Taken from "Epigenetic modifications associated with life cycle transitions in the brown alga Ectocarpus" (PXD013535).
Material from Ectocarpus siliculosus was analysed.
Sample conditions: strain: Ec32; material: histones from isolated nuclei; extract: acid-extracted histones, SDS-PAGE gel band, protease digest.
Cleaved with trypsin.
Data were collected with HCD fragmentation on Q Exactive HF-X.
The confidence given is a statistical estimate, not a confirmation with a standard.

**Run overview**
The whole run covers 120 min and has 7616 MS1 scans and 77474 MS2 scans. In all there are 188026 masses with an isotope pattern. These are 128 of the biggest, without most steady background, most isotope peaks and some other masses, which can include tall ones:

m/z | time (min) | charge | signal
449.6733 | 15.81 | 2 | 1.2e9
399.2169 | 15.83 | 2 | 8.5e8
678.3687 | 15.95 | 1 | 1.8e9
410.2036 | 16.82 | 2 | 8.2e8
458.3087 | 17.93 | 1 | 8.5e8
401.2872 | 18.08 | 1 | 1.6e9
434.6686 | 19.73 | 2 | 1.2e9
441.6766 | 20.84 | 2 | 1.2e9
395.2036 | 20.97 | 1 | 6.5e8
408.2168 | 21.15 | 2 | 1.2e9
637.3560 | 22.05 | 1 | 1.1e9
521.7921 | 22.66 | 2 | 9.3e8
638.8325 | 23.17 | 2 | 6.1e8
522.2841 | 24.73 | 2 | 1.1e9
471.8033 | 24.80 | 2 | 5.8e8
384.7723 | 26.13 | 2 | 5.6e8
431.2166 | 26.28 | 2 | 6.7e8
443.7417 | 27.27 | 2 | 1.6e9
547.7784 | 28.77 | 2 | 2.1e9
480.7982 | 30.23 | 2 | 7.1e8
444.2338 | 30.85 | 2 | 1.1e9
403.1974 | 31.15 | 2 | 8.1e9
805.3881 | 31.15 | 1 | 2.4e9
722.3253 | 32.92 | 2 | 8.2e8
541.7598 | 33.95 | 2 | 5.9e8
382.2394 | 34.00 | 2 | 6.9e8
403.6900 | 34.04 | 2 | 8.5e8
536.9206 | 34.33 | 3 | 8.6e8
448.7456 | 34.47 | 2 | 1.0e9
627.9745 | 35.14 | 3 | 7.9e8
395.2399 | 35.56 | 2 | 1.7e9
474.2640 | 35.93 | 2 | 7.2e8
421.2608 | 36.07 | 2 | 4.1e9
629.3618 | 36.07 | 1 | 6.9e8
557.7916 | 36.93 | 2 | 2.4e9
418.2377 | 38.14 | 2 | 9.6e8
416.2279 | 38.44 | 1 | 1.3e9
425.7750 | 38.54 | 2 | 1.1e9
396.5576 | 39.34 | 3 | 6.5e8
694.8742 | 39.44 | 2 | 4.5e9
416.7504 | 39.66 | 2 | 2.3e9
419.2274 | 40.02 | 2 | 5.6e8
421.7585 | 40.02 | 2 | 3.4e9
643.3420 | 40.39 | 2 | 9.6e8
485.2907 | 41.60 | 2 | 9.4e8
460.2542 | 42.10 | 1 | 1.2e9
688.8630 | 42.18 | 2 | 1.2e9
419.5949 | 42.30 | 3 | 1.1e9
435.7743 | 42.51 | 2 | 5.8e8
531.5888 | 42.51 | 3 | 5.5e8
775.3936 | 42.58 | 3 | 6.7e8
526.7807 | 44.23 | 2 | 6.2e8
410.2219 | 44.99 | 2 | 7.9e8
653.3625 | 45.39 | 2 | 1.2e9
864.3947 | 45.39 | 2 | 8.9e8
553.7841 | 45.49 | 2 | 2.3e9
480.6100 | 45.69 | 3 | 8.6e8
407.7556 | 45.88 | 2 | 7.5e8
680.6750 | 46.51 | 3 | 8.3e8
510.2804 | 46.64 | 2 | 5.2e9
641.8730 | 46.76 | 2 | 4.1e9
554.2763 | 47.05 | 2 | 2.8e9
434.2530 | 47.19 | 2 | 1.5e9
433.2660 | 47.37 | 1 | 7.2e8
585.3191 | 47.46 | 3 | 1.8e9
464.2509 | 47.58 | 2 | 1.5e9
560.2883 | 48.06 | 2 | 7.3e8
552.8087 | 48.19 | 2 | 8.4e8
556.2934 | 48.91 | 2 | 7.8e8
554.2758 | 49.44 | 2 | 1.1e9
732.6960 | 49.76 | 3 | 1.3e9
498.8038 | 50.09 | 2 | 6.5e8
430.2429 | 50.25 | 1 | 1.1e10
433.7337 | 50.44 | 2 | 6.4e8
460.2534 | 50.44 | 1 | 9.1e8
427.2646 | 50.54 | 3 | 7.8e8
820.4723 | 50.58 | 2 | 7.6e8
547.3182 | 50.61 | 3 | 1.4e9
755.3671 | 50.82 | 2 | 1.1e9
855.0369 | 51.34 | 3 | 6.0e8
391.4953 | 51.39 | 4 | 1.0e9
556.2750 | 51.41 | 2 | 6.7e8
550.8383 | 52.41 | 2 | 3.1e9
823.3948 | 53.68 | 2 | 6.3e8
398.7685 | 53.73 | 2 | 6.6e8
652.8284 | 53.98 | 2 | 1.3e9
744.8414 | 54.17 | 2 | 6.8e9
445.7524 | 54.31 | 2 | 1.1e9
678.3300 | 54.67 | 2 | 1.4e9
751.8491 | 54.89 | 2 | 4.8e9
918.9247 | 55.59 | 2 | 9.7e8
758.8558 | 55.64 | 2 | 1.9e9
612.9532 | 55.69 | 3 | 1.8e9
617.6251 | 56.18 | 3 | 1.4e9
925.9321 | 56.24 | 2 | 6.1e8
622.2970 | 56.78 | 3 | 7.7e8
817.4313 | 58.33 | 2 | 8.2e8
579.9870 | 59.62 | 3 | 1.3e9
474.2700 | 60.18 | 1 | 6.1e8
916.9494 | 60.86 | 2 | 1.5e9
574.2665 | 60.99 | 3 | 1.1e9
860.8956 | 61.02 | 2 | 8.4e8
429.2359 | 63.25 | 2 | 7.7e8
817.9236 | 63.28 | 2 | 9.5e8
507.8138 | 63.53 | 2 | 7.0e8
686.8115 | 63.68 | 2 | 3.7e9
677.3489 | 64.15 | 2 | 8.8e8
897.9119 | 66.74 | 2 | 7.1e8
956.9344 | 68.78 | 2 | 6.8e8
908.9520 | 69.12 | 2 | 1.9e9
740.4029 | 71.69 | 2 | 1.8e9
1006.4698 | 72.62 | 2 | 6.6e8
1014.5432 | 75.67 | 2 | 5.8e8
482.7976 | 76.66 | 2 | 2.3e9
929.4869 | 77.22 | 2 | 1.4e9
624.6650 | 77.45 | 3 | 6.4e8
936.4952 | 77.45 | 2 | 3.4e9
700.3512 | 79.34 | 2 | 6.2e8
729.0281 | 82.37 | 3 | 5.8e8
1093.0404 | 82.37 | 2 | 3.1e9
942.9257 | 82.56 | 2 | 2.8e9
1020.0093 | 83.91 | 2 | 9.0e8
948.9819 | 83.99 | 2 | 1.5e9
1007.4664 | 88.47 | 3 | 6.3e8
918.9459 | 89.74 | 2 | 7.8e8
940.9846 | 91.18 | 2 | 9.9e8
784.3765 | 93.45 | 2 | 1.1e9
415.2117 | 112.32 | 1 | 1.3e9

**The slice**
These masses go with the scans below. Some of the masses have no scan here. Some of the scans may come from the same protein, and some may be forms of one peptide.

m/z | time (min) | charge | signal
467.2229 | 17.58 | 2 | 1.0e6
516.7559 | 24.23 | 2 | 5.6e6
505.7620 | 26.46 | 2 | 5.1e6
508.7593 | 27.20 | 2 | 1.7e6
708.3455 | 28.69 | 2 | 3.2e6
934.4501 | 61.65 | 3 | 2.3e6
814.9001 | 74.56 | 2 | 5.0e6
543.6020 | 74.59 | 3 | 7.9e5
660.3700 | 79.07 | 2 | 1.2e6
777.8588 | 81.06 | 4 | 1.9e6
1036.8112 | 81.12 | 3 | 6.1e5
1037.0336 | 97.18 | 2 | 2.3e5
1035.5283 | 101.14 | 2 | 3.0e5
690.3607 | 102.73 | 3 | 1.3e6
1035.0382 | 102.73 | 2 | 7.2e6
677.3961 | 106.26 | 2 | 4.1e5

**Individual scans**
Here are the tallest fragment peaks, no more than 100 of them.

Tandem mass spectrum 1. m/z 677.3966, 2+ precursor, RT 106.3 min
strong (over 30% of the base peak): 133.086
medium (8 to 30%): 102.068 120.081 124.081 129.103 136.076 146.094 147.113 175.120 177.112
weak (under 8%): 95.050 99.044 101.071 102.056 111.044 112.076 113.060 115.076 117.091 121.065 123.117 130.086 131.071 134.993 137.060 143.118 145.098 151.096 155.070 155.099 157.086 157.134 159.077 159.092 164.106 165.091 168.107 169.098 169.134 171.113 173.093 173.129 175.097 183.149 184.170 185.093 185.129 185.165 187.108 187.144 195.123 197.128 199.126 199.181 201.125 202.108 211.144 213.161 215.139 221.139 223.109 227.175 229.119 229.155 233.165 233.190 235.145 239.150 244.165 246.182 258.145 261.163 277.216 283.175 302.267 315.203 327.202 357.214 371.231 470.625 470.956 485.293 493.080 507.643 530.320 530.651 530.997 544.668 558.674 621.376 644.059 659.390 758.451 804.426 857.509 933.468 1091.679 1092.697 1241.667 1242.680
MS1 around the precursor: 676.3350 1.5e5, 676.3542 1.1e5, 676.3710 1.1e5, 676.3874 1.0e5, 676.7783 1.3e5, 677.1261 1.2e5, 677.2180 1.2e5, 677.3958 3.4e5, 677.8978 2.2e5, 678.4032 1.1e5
Likeliest peptide: no reliable match

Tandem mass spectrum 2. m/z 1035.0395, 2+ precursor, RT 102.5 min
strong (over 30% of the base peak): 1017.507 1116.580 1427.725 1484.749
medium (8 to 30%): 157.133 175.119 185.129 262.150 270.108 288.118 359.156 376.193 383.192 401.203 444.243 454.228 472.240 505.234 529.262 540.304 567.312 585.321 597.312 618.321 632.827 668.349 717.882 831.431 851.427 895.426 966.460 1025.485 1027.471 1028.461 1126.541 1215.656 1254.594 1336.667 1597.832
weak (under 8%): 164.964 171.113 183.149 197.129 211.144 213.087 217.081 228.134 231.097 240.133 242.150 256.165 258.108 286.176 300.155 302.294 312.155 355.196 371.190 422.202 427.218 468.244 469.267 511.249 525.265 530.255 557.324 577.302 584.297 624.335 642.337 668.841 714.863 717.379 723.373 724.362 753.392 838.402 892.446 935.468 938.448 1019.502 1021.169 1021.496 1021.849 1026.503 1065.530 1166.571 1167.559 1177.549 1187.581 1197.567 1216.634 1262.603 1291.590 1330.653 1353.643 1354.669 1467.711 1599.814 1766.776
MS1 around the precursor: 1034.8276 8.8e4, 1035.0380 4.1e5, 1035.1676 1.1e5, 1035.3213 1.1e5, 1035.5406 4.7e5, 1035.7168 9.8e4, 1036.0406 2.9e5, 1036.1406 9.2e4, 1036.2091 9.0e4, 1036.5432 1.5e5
Likeliest peptide: ALTDALGPDVVWNVLENSR, near certain
Assignments:
157.133 → a2
171.113 → int. LG
175.119 → y1
185.129 → b2
213.087 → int. PD
217.081 → int. TD
242.150 → int. ALG
262.150 → y2
270.108 → int. GPD
286.176 → b3
288.118 → int. TDA
300.155 → int. DAL
312.155 → int. PDV
376.193 → y3
383.192 → b4-H2O
401.203 → b4
444.243 → a5
454.228 → b5-H2O
472.240 → b5
505.234 → y4
567.312 → b6-H2O
585.321 → b6
618.321 → y5
624.335 → b7-H2O
642.337 → b7
831.431 → y7
892.446 → y16^2+
1017.507 → y8
1116.580 → y9
1215.656 → y10
1427.725 → y12
1467.711 → y13-NH3
1484.749 → y13
1597.832 → y14

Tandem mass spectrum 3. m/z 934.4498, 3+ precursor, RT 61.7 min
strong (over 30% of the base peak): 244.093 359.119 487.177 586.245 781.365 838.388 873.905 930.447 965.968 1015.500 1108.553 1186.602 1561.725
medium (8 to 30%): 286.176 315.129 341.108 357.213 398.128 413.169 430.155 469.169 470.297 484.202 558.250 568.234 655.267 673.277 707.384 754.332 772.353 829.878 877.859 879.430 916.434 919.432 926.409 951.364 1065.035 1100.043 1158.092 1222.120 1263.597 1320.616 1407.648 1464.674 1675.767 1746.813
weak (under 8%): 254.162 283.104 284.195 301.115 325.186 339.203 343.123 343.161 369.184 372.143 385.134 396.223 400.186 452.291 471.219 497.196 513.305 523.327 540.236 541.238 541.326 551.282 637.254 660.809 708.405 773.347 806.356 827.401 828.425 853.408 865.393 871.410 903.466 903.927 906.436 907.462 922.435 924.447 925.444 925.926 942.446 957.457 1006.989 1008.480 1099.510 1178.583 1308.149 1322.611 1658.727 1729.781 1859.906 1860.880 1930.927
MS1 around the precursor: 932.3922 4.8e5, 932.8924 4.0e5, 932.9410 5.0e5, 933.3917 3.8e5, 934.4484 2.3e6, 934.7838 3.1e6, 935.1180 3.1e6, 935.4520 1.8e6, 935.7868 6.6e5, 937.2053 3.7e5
Likeliest peptide: DAGDAGVSVVAIANPGSGPGTEGDRGPYSK, near certain
Assignments:
244.093 → b3
284.195 → int. VAI
286.176 → int. VSV
301.115 → int. GDAG
315.129 → int. AGDA
341.108 → b4-H2O
343.161 → int. DAGV
357.213 → int. SVVA
359.119 → b4
396.223 → int. IANP
430.155 → b5
469.169 → b6-H2O
487.177 → b6
551.282 → y5
558.250 → a7
568.234 → b7-H2O
586.245 → b7
655.267 → b8-H2O
660.809 → y13^2+
673.277 → b8
707.384 → y6
754.332 → b9-H2O
772.353 → b9
781.365 → y16^2+
829.878 → y17-NH3^2+
838.388 → y17^2+
853.408 → b10-H2O
865.393 → y18-NH3^2+
871.410 → b10
873.905 → y18^2+
879.430 → y8
924.447 → b11-H2O
930.447 → y19^2+
942.446 → b11
957.457 → y20-NH3^2+
965.968 → y20^2+
1006.989 → y21-NH3^2+
1008.480 → y9
1015.500 → y21^2+
1065.035 → y22^2+
1100.043 → y23-NH3^2+
1108.553 → y23^2+
1158.092 → y24^2+
1186.602 → y25^2+
1222.120 → y26^2+
1263.597 → y12
1308.149 → y28^2+
1320.616 → y13
1407.648 → y14
1464.674 → y15
1561.725 → y16
1658.727 → y17-NH3
1675.767 → y17
1729.781 → y18-NH3
1746.813 → y18
1859.906 → y19
1930.927 → y20

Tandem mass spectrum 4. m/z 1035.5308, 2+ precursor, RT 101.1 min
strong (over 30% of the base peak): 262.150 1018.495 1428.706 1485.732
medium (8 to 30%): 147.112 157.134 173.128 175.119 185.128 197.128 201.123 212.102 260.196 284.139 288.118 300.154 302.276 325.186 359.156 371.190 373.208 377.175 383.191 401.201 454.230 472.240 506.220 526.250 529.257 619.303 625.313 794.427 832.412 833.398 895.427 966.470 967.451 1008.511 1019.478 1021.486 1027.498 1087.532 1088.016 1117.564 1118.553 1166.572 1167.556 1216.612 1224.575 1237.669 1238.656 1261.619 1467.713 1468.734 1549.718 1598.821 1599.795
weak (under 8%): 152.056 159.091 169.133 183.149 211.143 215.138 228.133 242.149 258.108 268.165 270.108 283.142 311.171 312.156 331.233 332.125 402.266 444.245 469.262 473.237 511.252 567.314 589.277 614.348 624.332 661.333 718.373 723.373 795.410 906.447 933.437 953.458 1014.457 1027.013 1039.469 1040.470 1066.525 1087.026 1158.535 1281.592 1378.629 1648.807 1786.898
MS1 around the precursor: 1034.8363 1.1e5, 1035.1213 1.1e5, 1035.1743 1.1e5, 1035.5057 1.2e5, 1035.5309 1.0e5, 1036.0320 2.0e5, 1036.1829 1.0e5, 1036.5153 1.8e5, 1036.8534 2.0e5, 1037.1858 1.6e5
Against scan 2, this peptide measures about 0.98 Da heavier. Recurring here: scan 2's b2, b4, b5, y1 and y2. Shifted by that mass: scan 2's y3 to 377.175, y4 to 506.220, y5 to 619.303, y7 to 832.412, y8 to 1018.495.
Likeliest peptide: ALTDALGPDVVWNVLEN(deam)SR, near certain
Assignments:
157.134 → a2
159.091 → imm W
175.119 → y1
185.128 → b2
197.128 → int. LT-H2O
215.138 → int. LT
242.149 → int. ALG
262.150 → y2
268.165 → b3-H2O
270.108 → int. GPD
288.118 → int. TDA
300.154 → int. DAL
312.156 → int. PDV
373.208 → a4
377.175 → y3
383.191 → b4-H2O
401.201 → b4
444.245 → a5
454.230 → b5-H2O
472.240 → b5
506.220 → y4
567.314 → b6-H2O
619.303 → y5
624.332 → b7-H2O
718.373 → y6
832.412 → y7
1018.495 → y8
1027.013 → p-NH3^2+
1117.564 → y9
1428.706 → y12
1467.713 → y13-H2O
1485.732 → y13
1598.821 → y14

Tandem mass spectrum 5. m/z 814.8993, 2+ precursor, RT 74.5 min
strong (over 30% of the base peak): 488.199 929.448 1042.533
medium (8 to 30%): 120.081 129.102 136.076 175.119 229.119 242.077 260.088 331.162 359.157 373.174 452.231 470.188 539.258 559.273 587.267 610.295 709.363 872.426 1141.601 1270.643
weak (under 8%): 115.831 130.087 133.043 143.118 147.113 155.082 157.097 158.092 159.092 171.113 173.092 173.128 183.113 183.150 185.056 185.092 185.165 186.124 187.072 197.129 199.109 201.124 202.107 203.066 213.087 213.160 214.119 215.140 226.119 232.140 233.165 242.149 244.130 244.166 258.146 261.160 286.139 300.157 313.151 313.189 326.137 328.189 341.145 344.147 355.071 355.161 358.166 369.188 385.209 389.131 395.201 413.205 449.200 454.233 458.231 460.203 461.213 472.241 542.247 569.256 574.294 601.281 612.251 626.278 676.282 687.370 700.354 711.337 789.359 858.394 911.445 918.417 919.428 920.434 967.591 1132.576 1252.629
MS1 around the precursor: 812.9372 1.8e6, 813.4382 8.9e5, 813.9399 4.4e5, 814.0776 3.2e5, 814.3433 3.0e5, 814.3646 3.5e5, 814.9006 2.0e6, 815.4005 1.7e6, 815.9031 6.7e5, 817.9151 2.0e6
Likeliest peptide: DSGVEVIGYVASGYGR, near certain
Assignments:
129.102 → int. GV-CO
136.076 → imm Y
143.118 → int. IG-CO
157.097 → int. GV
158.092 → y1-NH3
171.113 → int. IG
175.119 → y1
185.056 → b2-H2O
185.165 → int. VI-CO
201.124 → int. VE-CO
203.066 → b2
213.160 → int. VI
226.119 → int. SGV-H2O
229.119 → int. VE
232.140 → y2
242.077 → b3-H2O
244.130 → int. SGV
258.146 → int. VAS
260.088 → b3
286.139 → int. GVE
328.189 → int. VEV
331.162 → a4
341.145 → b4-H2O
359.157 → b4
373.174 → int. SGVE
385.209 → int. GVEV
395.201 → y3
452.231 → y4
460.203 → a5
470.188 → b5-H2O
488.199 → b5
539.258 → y5
559.273 → a6
569.256 → b6-H2O
587.267 → b6
610.295 → y6
700.354 → b7
709.363 → y7
872.426 → y8
911.445 → y9-H2O
920.434 → b9
929.448 → y9
1042.533 → y10
1141.601 → y11
1252.629 → y12-H2O
1270.643 → y12

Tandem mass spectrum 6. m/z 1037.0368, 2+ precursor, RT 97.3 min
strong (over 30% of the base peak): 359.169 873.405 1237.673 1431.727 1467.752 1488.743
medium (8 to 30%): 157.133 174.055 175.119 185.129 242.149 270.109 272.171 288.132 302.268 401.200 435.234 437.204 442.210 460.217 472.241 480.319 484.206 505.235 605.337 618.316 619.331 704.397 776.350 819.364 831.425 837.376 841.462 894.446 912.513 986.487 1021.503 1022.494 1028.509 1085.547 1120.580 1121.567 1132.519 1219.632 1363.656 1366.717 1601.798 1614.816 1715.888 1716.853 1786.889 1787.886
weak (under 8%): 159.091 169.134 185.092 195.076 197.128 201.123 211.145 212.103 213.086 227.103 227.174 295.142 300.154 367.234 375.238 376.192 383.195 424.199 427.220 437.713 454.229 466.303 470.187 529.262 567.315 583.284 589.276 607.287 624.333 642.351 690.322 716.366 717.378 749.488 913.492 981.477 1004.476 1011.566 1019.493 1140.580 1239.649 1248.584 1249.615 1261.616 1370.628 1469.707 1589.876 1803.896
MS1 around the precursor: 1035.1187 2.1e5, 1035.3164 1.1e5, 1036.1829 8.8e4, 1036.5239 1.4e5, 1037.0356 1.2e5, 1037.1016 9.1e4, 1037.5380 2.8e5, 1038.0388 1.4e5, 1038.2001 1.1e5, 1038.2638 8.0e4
Relative to scan 2, this peptide measures about 3.99 Da heavier. The peaks in common include scan 2's b4, b5, b7, y1, y3, y4, y5 and y7. Shifted by that mass: that scan's y8 to 1021.503, y9 to 1120.580, y10 to 1219.632, y12 to 1431.727, y13 to 1488.743.
Likeliest peptide: ALTDALGPDVVW(kyn)NVLENSR, very likely
Assignments:
157.133 → a2
159.091 → imm W
175.119 → y1
185.129 → b2
242.149 → int. ALG
270.109 → int. GPD
300.154 → int. DAL
359.169 → y3-NH3
376.192 → y3
383.195 → b4-H2O
401.200 → b4
454.229 → b5-H2O
472.241 → b5
505.235 → y4
567.315 → b6-H2O
618.316 → y5
624.333 → b7-H2O
642.351 → b7
716.366 → y12^2+
717.378 → y6
831.425 → y7
894.446 → y16^2+
1004.476 → y8-NH3
1021.503 → y8
1028.509 → p-NH3^2+
1120.580 → y9
1219.632 → y10
1431.727 → y12
1488.743 → y13
1601.798 → y14
1787.886 → y16

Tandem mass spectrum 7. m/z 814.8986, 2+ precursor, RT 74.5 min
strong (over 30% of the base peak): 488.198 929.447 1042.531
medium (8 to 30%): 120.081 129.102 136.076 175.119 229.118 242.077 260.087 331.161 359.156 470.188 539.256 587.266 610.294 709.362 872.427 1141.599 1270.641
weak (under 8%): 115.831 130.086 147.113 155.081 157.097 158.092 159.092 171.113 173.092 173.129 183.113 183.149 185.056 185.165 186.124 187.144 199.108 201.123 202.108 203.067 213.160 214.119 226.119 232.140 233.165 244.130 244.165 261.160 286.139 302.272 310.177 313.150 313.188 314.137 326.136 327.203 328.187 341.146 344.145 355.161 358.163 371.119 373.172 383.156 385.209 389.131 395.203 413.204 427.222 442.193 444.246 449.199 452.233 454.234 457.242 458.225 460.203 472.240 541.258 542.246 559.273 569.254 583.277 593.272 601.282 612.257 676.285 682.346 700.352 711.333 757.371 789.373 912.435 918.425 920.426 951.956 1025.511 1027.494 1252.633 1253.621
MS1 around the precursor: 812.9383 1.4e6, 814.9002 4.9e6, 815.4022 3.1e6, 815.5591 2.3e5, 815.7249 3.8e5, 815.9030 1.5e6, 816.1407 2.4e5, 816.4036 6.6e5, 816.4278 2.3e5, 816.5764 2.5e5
The same precursor as scan 5 and at about the same time. Shared peaks include that scan's y5, y6, y7, y8, y9, y10, y11 and y12.
Likeliest peptide: DSGVEVIGYVASGYGR, near certain
Assignments:
129.102 → int. GV-CO
136.076 → imm Y
157.097 → int. GV
158.092 → y1-NH3
171.113 → int. IG
175.119 → y1
185.056 → b2-H2O
185.165 → int. VI-CO
201.123 → int. VE-CO
203.067 → b2
213.160 → int. VI
226.119 → int. SGV-H2O
229.118 → int. VE
232.140 → y2
242.077 → b3-H2O
244.130 → int. SGV
260.087 → b3
286.139 → int. GVE
310.177 → int. VEV-H2O
328.187 → int. VEV
331.161 → a4
341.146 → b4-H2O
359.156 → b4
373.172 → int. SGVE
385.209 → int. GVEV
395.203 → y3
460.203 → a5
470.188 → b5-H2O
488.198 → b5
539.256 → y5
559.273 → a6
569.254 → b6-H2O
587.266 → b6
593.272 → y6-NH3
610.294 → y6
682.346 → b7-H2O
700.352 → b7
709.362 → y7
757.371 → b8
872.427 → y8
929.447 → y9
1025.511 → y10-NH3
1042.531 → y10
1141.599 → y11
1252.633 → y12-H2O
1253.621 → y12-NH3
1270.641 → y12

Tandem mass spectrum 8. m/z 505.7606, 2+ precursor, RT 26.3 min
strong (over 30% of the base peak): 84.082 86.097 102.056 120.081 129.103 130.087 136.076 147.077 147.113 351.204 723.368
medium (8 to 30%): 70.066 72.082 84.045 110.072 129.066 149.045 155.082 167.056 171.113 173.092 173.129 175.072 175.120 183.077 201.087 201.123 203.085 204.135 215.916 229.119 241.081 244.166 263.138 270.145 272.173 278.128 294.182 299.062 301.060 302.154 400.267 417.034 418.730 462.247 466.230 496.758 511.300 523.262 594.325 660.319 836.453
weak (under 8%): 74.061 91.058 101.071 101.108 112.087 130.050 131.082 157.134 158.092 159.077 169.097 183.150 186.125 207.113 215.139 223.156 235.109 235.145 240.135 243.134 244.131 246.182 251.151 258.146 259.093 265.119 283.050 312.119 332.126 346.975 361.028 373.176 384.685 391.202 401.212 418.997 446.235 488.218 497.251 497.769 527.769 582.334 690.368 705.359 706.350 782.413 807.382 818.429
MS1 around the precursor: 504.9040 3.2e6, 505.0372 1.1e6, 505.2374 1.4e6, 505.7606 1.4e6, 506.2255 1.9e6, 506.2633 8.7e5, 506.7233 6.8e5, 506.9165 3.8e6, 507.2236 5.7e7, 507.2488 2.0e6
Likeliest peptide: SSLEKDFGK, near certain
Assignments:
84.045 → imm E-H2O
84.082 → imm K-NH3
86.097 → imm L/I
101.108 → imm K
102.056 → imm E
120.081 → imm F
129.103 → y1-H2O
130.087 → y1-NH3
147.077 → a2
147.113 → y1
175.072 → b2
186.125 → y2-H2O
204.135 → y2
270.145 → b3-H2O
351.204 → y3
391.202 → int. KDF
418.730 → y7^2+
462.247 → y8^2+
466.230 → y4
496.758 → p-H2O^2+
497.251 → p-NH3^2+
594.325 → y5
660.319 → b6
705.359 → y6-H2O
723.368 → y6
807.382 → b7
836.453 → y7

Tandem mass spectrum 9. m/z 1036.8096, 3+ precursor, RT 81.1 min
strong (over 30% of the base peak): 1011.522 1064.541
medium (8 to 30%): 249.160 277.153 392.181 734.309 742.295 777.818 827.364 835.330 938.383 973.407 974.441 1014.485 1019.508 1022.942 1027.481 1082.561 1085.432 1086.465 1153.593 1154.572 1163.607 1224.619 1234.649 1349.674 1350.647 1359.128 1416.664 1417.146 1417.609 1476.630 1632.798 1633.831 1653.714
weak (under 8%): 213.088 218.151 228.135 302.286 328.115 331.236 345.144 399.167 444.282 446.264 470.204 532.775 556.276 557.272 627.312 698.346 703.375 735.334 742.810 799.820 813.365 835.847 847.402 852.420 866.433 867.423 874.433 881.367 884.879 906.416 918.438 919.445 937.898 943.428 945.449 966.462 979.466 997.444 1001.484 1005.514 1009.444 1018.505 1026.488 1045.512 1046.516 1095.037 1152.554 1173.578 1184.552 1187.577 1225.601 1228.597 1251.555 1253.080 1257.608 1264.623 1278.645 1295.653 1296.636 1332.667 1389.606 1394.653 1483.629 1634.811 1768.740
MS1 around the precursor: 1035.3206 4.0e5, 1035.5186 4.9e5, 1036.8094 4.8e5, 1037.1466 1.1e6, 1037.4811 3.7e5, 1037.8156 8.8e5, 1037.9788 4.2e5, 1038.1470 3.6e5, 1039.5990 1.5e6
Likeliest peptide: IYDPDSDNPAHHNPWDAVPTYWADLAK, near certain
Assignments:
218.151 → y2
249.160 → a2
277.153 → b2
328.115 → int. DPD
331.236 → y3
392.181 → b3
399.167 → int. PWD
446.264 → y4
470.204 → int. PWDA
532.775 → y9^2+
703.375 → y6
866.433 → y7
906.416 → y24^3+
937.898 → b16^2+
973.407 → b17^2+
1022.942 → b18^2+
1046.516 → y18^2+
1064.541 → y9
1095.037 → y19^2+
1163.607 → y10
1234.649 → y11
1253.080 → y22^2+
1332.667 → y12-NH3
1349.674 → y12
1359.128 → y24^2+
1389.606 → b24^2+
1416.664 → y25^2+
1476.630 → b13
1632.798 → y14

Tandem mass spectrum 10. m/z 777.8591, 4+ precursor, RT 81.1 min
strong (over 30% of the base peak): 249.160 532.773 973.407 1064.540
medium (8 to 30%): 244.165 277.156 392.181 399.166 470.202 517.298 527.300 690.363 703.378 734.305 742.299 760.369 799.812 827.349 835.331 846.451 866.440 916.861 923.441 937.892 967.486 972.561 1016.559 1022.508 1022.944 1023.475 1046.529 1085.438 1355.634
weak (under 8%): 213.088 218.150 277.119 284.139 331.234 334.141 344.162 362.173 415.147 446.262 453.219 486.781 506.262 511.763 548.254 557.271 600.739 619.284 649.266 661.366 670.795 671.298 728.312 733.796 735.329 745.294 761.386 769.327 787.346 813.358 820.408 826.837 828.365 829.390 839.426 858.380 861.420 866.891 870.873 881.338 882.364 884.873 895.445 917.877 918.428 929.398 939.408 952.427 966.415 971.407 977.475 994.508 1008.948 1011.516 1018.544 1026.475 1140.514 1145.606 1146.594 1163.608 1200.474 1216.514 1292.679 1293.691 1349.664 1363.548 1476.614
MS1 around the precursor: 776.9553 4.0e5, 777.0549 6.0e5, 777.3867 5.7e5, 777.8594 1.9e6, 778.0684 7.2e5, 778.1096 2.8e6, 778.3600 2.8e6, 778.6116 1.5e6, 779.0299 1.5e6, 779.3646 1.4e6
Same neutral mass as scan 9, in a different charge state and at about the same time. Shared peaks include that scan's y3, y4, y6, y7, y9, y9^2+, y10 and y12.
Likeliest peptide: IYDPDSDNPAHHNPWDAVPTYWADLAK, near certain
Assignments:
213.088 → int. DP
218.150 → y2
249.160 → a2
277.156 → b2
284.139 → int. PW
331.234 → y3
344.162 → int. PTY-H2O
362.173 → int. PTY
392.181 → b3
399.166 → int. PWD
415.147 → int. DPDS
446.262 → y4
470.202 → int. PWDA
517.298 → y5
532.773 → y9^2+
548.254 → int. PTYW
619.284 → int. PTYWA
703.378 → y6
866.440 → y7
937.892 → b16^2+
967.486 → y8
973.407 → b17^2+
1022.944 → b18^2+
1046.529 → y9-H2O
1064.540 → y9
1145.606 → y10-H2O
1146.594 → y10-NH3
1163.608 → y10
1349.664 → y12
1476.614 → b13

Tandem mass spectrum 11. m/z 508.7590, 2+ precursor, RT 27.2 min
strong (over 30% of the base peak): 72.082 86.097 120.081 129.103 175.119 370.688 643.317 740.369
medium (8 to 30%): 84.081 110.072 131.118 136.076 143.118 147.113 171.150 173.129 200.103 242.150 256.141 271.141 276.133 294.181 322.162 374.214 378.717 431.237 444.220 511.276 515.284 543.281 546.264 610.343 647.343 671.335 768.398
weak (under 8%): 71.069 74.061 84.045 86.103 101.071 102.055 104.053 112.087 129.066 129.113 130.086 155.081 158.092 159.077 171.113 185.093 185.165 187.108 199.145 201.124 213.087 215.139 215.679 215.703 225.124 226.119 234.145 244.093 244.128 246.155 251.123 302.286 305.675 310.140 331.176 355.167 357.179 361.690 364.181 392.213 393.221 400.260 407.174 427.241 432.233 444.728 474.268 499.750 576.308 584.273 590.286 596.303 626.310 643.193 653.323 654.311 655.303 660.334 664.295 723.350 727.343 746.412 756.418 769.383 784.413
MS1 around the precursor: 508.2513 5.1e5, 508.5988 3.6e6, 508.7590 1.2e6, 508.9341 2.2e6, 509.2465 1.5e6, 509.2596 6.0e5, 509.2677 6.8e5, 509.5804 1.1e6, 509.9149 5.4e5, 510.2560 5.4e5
Likeliest peptide: AGFMVHGAAR, near certain
Assignments:
72.082 → imm V
101.071 → a2
104.053 → imm M
110.072 → imm H
112.087 → imm R-NH3
120.081 → imm F
129.066 → b2
129.113 → imm R
158.092 → y1-NH3
175.119 → y1
200.103 → int. GAA
246.155 → y2
256.141 → y5^2+
276.133 → b3
305.675 → y6^2+
374.214 → y4
407.174 → b4
444.728 → y8^2+
499.750 → p-H2O^2+
511.276 → y5
610.343 → y6

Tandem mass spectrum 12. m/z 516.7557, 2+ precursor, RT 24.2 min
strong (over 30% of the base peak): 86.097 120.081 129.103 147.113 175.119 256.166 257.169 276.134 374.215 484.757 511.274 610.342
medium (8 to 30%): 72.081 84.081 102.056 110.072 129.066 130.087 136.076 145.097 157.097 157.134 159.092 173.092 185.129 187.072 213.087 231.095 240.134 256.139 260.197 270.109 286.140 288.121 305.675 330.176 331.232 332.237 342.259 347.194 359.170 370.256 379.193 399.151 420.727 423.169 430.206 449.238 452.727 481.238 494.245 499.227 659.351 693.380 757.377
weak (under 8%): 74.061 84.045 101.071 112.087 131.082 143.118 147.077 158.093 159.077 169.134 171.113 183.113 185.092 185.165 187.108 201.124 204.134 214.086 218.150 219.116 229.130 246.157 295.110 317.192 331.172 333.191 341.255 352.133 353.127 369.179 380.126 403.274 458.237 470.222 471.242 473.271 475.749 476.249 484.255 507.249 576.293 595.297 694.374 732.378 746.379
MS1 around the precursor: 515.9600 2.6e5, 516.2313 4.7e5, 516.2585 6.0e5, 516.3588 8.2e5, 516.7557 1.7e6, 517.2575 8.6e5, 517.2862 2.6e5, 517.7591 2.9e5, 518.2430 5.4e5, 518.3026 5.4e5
Against scan 11, the neutral mass is about 15.99 Da heavier. Recurring here: scan 11's b3, y1, y2, y4, y5, y5^2+, y6 and y6^2+. Moved by the same mass, divided by the ion's charge: scan 11's b4 to 423.169, y8^2+ to 452.727.
Likeliest peptide: AGFM(ox)VHGAAR, near certain
Assignments:
72.081 → imm V
101.071 → a2
110.072 → imm H
112.087 → imm R-NH3
120.081 → imm F
129.066 → b2
158.093 → y1-NH3
175.119 → y1
229.130 → y2-NH3
246.157 → y2
256.139 → y5^2+
276.134 → b3
305.675 → y6^2+
317.192 → y3
347.194 → y7-CH4SO^2+
352.133 → int. GFM(ox)
359.170 → b4-CH4SO
374.215 → y4
379.193 → y7^2+
420.727 → y8-CH4SO^2+
423.169 → b4
449.238 → y9-CH4SO^2+
452.727 → y8^2+
458.237 → b5-CH4SO
481.238 → y9^2+
484.757 → p-CH4SO^2+
494.245 → y5-NH3
511.274 → y5
595.297 → b6-CH4SO
610.342 → y6
693.380 → y7-CH4SO
757.377 → y7

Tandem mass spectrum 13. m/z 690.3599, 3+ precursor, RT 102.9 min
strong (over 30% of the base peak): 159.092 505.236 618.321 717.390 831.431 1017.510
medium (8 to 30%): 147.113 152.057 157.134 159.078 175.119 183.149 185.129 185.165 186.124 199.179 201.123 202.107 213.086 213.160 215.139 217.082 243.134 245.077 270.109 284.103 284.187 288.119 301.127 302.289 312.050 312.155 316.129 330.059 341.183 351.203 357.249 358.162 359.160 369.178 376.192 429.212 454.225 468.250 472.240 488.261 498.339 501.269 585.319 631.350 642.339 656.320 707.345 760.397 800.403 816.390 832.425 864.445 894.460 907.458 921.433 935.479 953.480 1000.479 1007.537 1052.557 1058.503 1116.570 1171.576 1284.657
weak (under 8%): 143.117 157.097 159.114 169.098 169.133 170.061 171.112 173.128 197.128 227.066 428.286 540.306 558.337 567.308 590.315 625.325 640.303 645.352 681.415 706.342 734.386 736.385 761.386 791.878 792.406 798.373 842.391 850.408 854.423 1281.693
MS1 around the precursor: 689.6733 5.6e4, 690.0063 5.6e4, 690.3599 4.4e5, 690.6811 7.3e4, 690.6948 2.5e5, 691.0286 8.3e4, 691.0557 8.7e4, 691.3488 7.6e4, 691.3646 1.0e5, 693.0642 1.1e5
The same neutral mass as scan 2, in a different charge state and at about the same time. Shared peaks include scan 2's b7, y1, y3, y4, y5, y7, y8 and y9.
Likeliest peptide: ALTDALGPDVVWNVLENSR, near certain
Assignments:
143.117 → int. LG-CO
157.134 → a2
159.092 → imm W
171.112 → int. LG
175.119 → y1
185.129 → b2
185.165 → int. VL-CO
197.128 → int. LT-H2O
213.086 → int. PD
213.160 → int. VL
215.139 → int. LT
217.082 → int. TD
243.134 → int. LE
270.109 → int. GPD
288.119 → int. TDA
301.127 → int. WN
312.155 → int. PDV
369.178 → int. GPDV
376.192 → y3
454.225 → b5-H2O
472.240 → b5
505.236 → y4
567.308 → b6-H2O
585.319 → b6
618.321 → y5
642.339 → b7
717.390 → y6
831.431 → y7
854.423 → b9
935.479 → b10-H2O
953.480 → b10
1000.479 → y8-NH3
1017.510 → y8
1052.557 → b11
1116.570 → y9

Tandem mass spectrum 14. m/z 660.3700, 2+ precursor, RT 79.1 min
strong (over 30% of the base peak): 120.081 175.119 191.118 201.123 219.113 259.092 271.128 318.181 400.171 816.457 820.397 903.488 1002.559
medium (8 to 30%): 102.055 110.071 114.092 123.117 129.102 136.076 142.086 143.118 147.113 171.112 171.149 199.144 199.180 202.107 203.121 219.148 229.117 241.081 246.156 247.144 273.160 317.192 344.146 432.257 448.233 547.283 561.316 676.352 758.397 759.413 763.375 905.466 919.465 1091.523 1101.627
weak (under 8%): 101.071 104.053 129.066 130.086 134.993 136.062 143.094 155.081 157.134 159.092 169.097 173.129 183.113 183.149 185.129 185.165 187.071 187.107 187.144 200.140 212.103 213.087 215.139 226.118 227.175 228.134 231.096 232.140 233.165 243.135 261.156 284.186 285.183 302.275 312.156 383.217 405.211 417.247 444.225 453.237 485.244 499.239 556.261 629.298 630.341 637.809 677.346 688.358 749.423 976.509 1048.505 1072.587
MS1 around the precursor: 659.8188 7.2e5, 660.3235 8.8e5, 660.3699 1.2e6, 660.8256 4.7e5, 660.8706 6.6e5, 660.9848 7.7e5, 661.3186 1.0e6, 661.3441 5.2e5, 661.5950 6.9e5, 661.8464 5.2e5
Likeliest peptide: AFVVSGVLDSLGR, near certain
Assignments:
120.081 → imm F
175.119 → y1
191.118 → a2
219.113 → b2
232.140 → y2
318.181 → b3
417.247 → b4
432.257 → y4
547.283 → y5
816.457 → y8
903.488 → y9
1002.559 → y10
1101.627 → y11

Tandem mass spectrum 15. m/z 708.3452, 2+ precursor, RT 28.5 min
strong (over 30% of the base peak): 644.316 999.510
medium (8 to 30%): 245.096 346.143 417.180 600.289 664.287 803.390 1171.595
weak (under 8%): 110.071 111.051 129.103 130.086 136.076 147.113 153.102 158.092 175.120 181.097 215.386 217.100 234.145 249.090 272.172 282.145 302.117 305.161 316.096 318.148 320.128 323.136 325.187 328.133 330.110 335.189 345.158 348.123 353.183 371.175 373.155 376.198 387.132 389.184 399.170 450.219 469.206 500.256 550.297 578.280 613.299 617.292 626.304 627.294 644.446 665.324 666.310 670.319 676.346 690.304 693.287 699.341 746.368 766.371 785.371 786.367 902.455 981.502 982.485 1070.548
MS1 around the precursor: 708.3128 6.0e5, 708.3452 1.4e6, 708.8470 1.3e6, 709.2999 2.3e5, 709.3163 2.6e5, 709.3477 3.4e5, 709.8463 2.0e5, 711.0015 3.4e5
Likeliest peptide: no reliable match

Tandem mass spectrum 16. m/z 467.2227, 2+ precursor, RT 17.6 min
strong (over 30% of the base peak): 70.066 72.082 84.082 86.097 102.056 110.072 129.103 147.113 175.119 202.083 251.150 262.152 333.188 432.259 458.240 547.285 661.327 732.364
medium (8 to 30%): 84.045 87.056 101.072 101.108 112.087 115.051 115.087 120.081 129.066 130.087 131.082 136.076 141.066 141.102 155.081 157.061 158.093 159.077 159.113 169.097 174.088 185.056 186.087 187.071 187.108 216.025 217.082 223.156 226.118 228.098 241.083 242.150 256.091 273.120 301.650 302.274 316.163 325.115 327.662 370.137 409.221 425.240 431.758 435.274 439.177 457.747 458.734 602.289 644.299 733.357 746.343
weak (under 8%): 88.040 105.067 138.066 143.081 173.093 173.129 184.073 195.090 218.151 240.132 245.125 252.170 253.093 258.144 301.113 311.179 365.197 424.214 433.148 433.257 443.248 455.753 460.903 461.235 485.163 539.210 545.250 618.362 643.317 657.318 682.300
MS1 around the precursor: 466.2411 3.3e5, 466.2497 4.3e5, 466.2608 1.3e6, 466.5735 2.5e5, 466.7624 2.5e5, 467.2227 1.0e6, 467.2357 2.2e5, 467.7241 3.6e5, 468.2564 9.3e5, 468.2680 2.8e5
Likeliest peptide: SNANDVASR, near certain
Assignments:
72.082 → imm V
87.056 → imm N
88.040 → imm D
112.087 → imm R-NH3
158.093 → y1-NH3
174.088 → a2
175.119 → y1
184.073 → b2-H2O
185.056 → b2-NH3
202.083 → b2
245.125 → a3
256.091 → b3-NH3
258.144 → int. VAS
262.152 → y2
273.120 → b3
301.113 → int. AND
316.163 → y3-NH3
333.188 → y3
370.137 → b4-NH3
432.259 → y4
485.163 → b5-NH3
547.285 → y5
643.317 → y6-H2O
644.299 → y6-NH3
661.327 → y6
732.364 → y7

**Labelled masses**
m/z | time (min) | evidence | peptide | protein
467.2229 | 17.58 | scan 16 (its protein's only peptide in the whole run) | SNANDVASR | S1 motif domain-containing protein (D8LRA9) (rests on one peptide)
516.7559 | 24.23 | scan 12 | AGFM(ox)VHGAAR | Spherulation-specific family 4 (D8LCQ3)
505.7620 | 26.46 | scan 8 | SSLEKDFGK | Spherulation-specific family 4 (D8LCQ3)
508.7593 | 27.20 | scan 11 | AGFMVHGAAR | Spherulation-specific family 4 (D8LCQ3)
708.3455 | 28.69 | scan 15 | not assigned | -
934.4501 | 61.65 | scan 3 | DAGDAGVSVVAIANPGSGPGTEGDRGPYSK | Spherulation-specific family 4 (D8LCQ3)
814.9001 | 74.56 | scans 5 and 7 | DSGVEVIGYVASGYGR | Spherulation-specific family 4 (D8LCQ3)
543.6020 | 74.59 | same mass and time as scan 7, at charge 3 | DSGVEVIGYVASGYGR | Spherulation-specific family 4 (D8LCQ3)
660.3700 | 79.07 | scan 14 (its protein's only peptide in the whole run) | AFVVSGVLDSLGR | Replication factor C subunit 1 (D8LND0) (rests on one peptide)
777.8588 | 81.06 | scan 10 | IYDPDSDNPAHHNPWDAVPTYWADLAK | Spherulation-specific family 4 (D8LCQ3)
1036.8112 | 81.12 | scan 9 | IYDPDSDNPAHHNPWDAVPTYWADLAK | Spherulation-specific family 4 (D8LCQ3)
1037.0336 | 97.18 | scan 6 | ALTDALGPDVVW(kyn)NVLENSR | Spherulation-specific family 4 (D8LCQ3)
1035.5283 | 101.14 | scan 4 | ALTDALGPDVVWNVLEN(deam)SR | Spherulation-specific family 4 (D8LCQ3)
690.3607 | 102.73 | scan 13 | ALTDALGPDVVWNVLENSR | Spherulation-specific family 4 (D8LCQ3)
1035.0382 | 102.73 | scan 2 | ALTDALGPDVVWNVLENSR | Spherulation-specific family 4 (D8LCQ3)
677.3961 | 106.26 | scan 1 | not assigned | -

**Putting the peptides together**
- Scans 2, 3, 4, 5, 6, 7, 8, 9, 10, 11, 12 and 13: 6 peptides of Spherulation-specific family 4 (Esi_0011_0151, D8LCQ3). These scans cover residues 26-55, 62-77, 153-180, 236-245 and 272-298 of its 333 residues.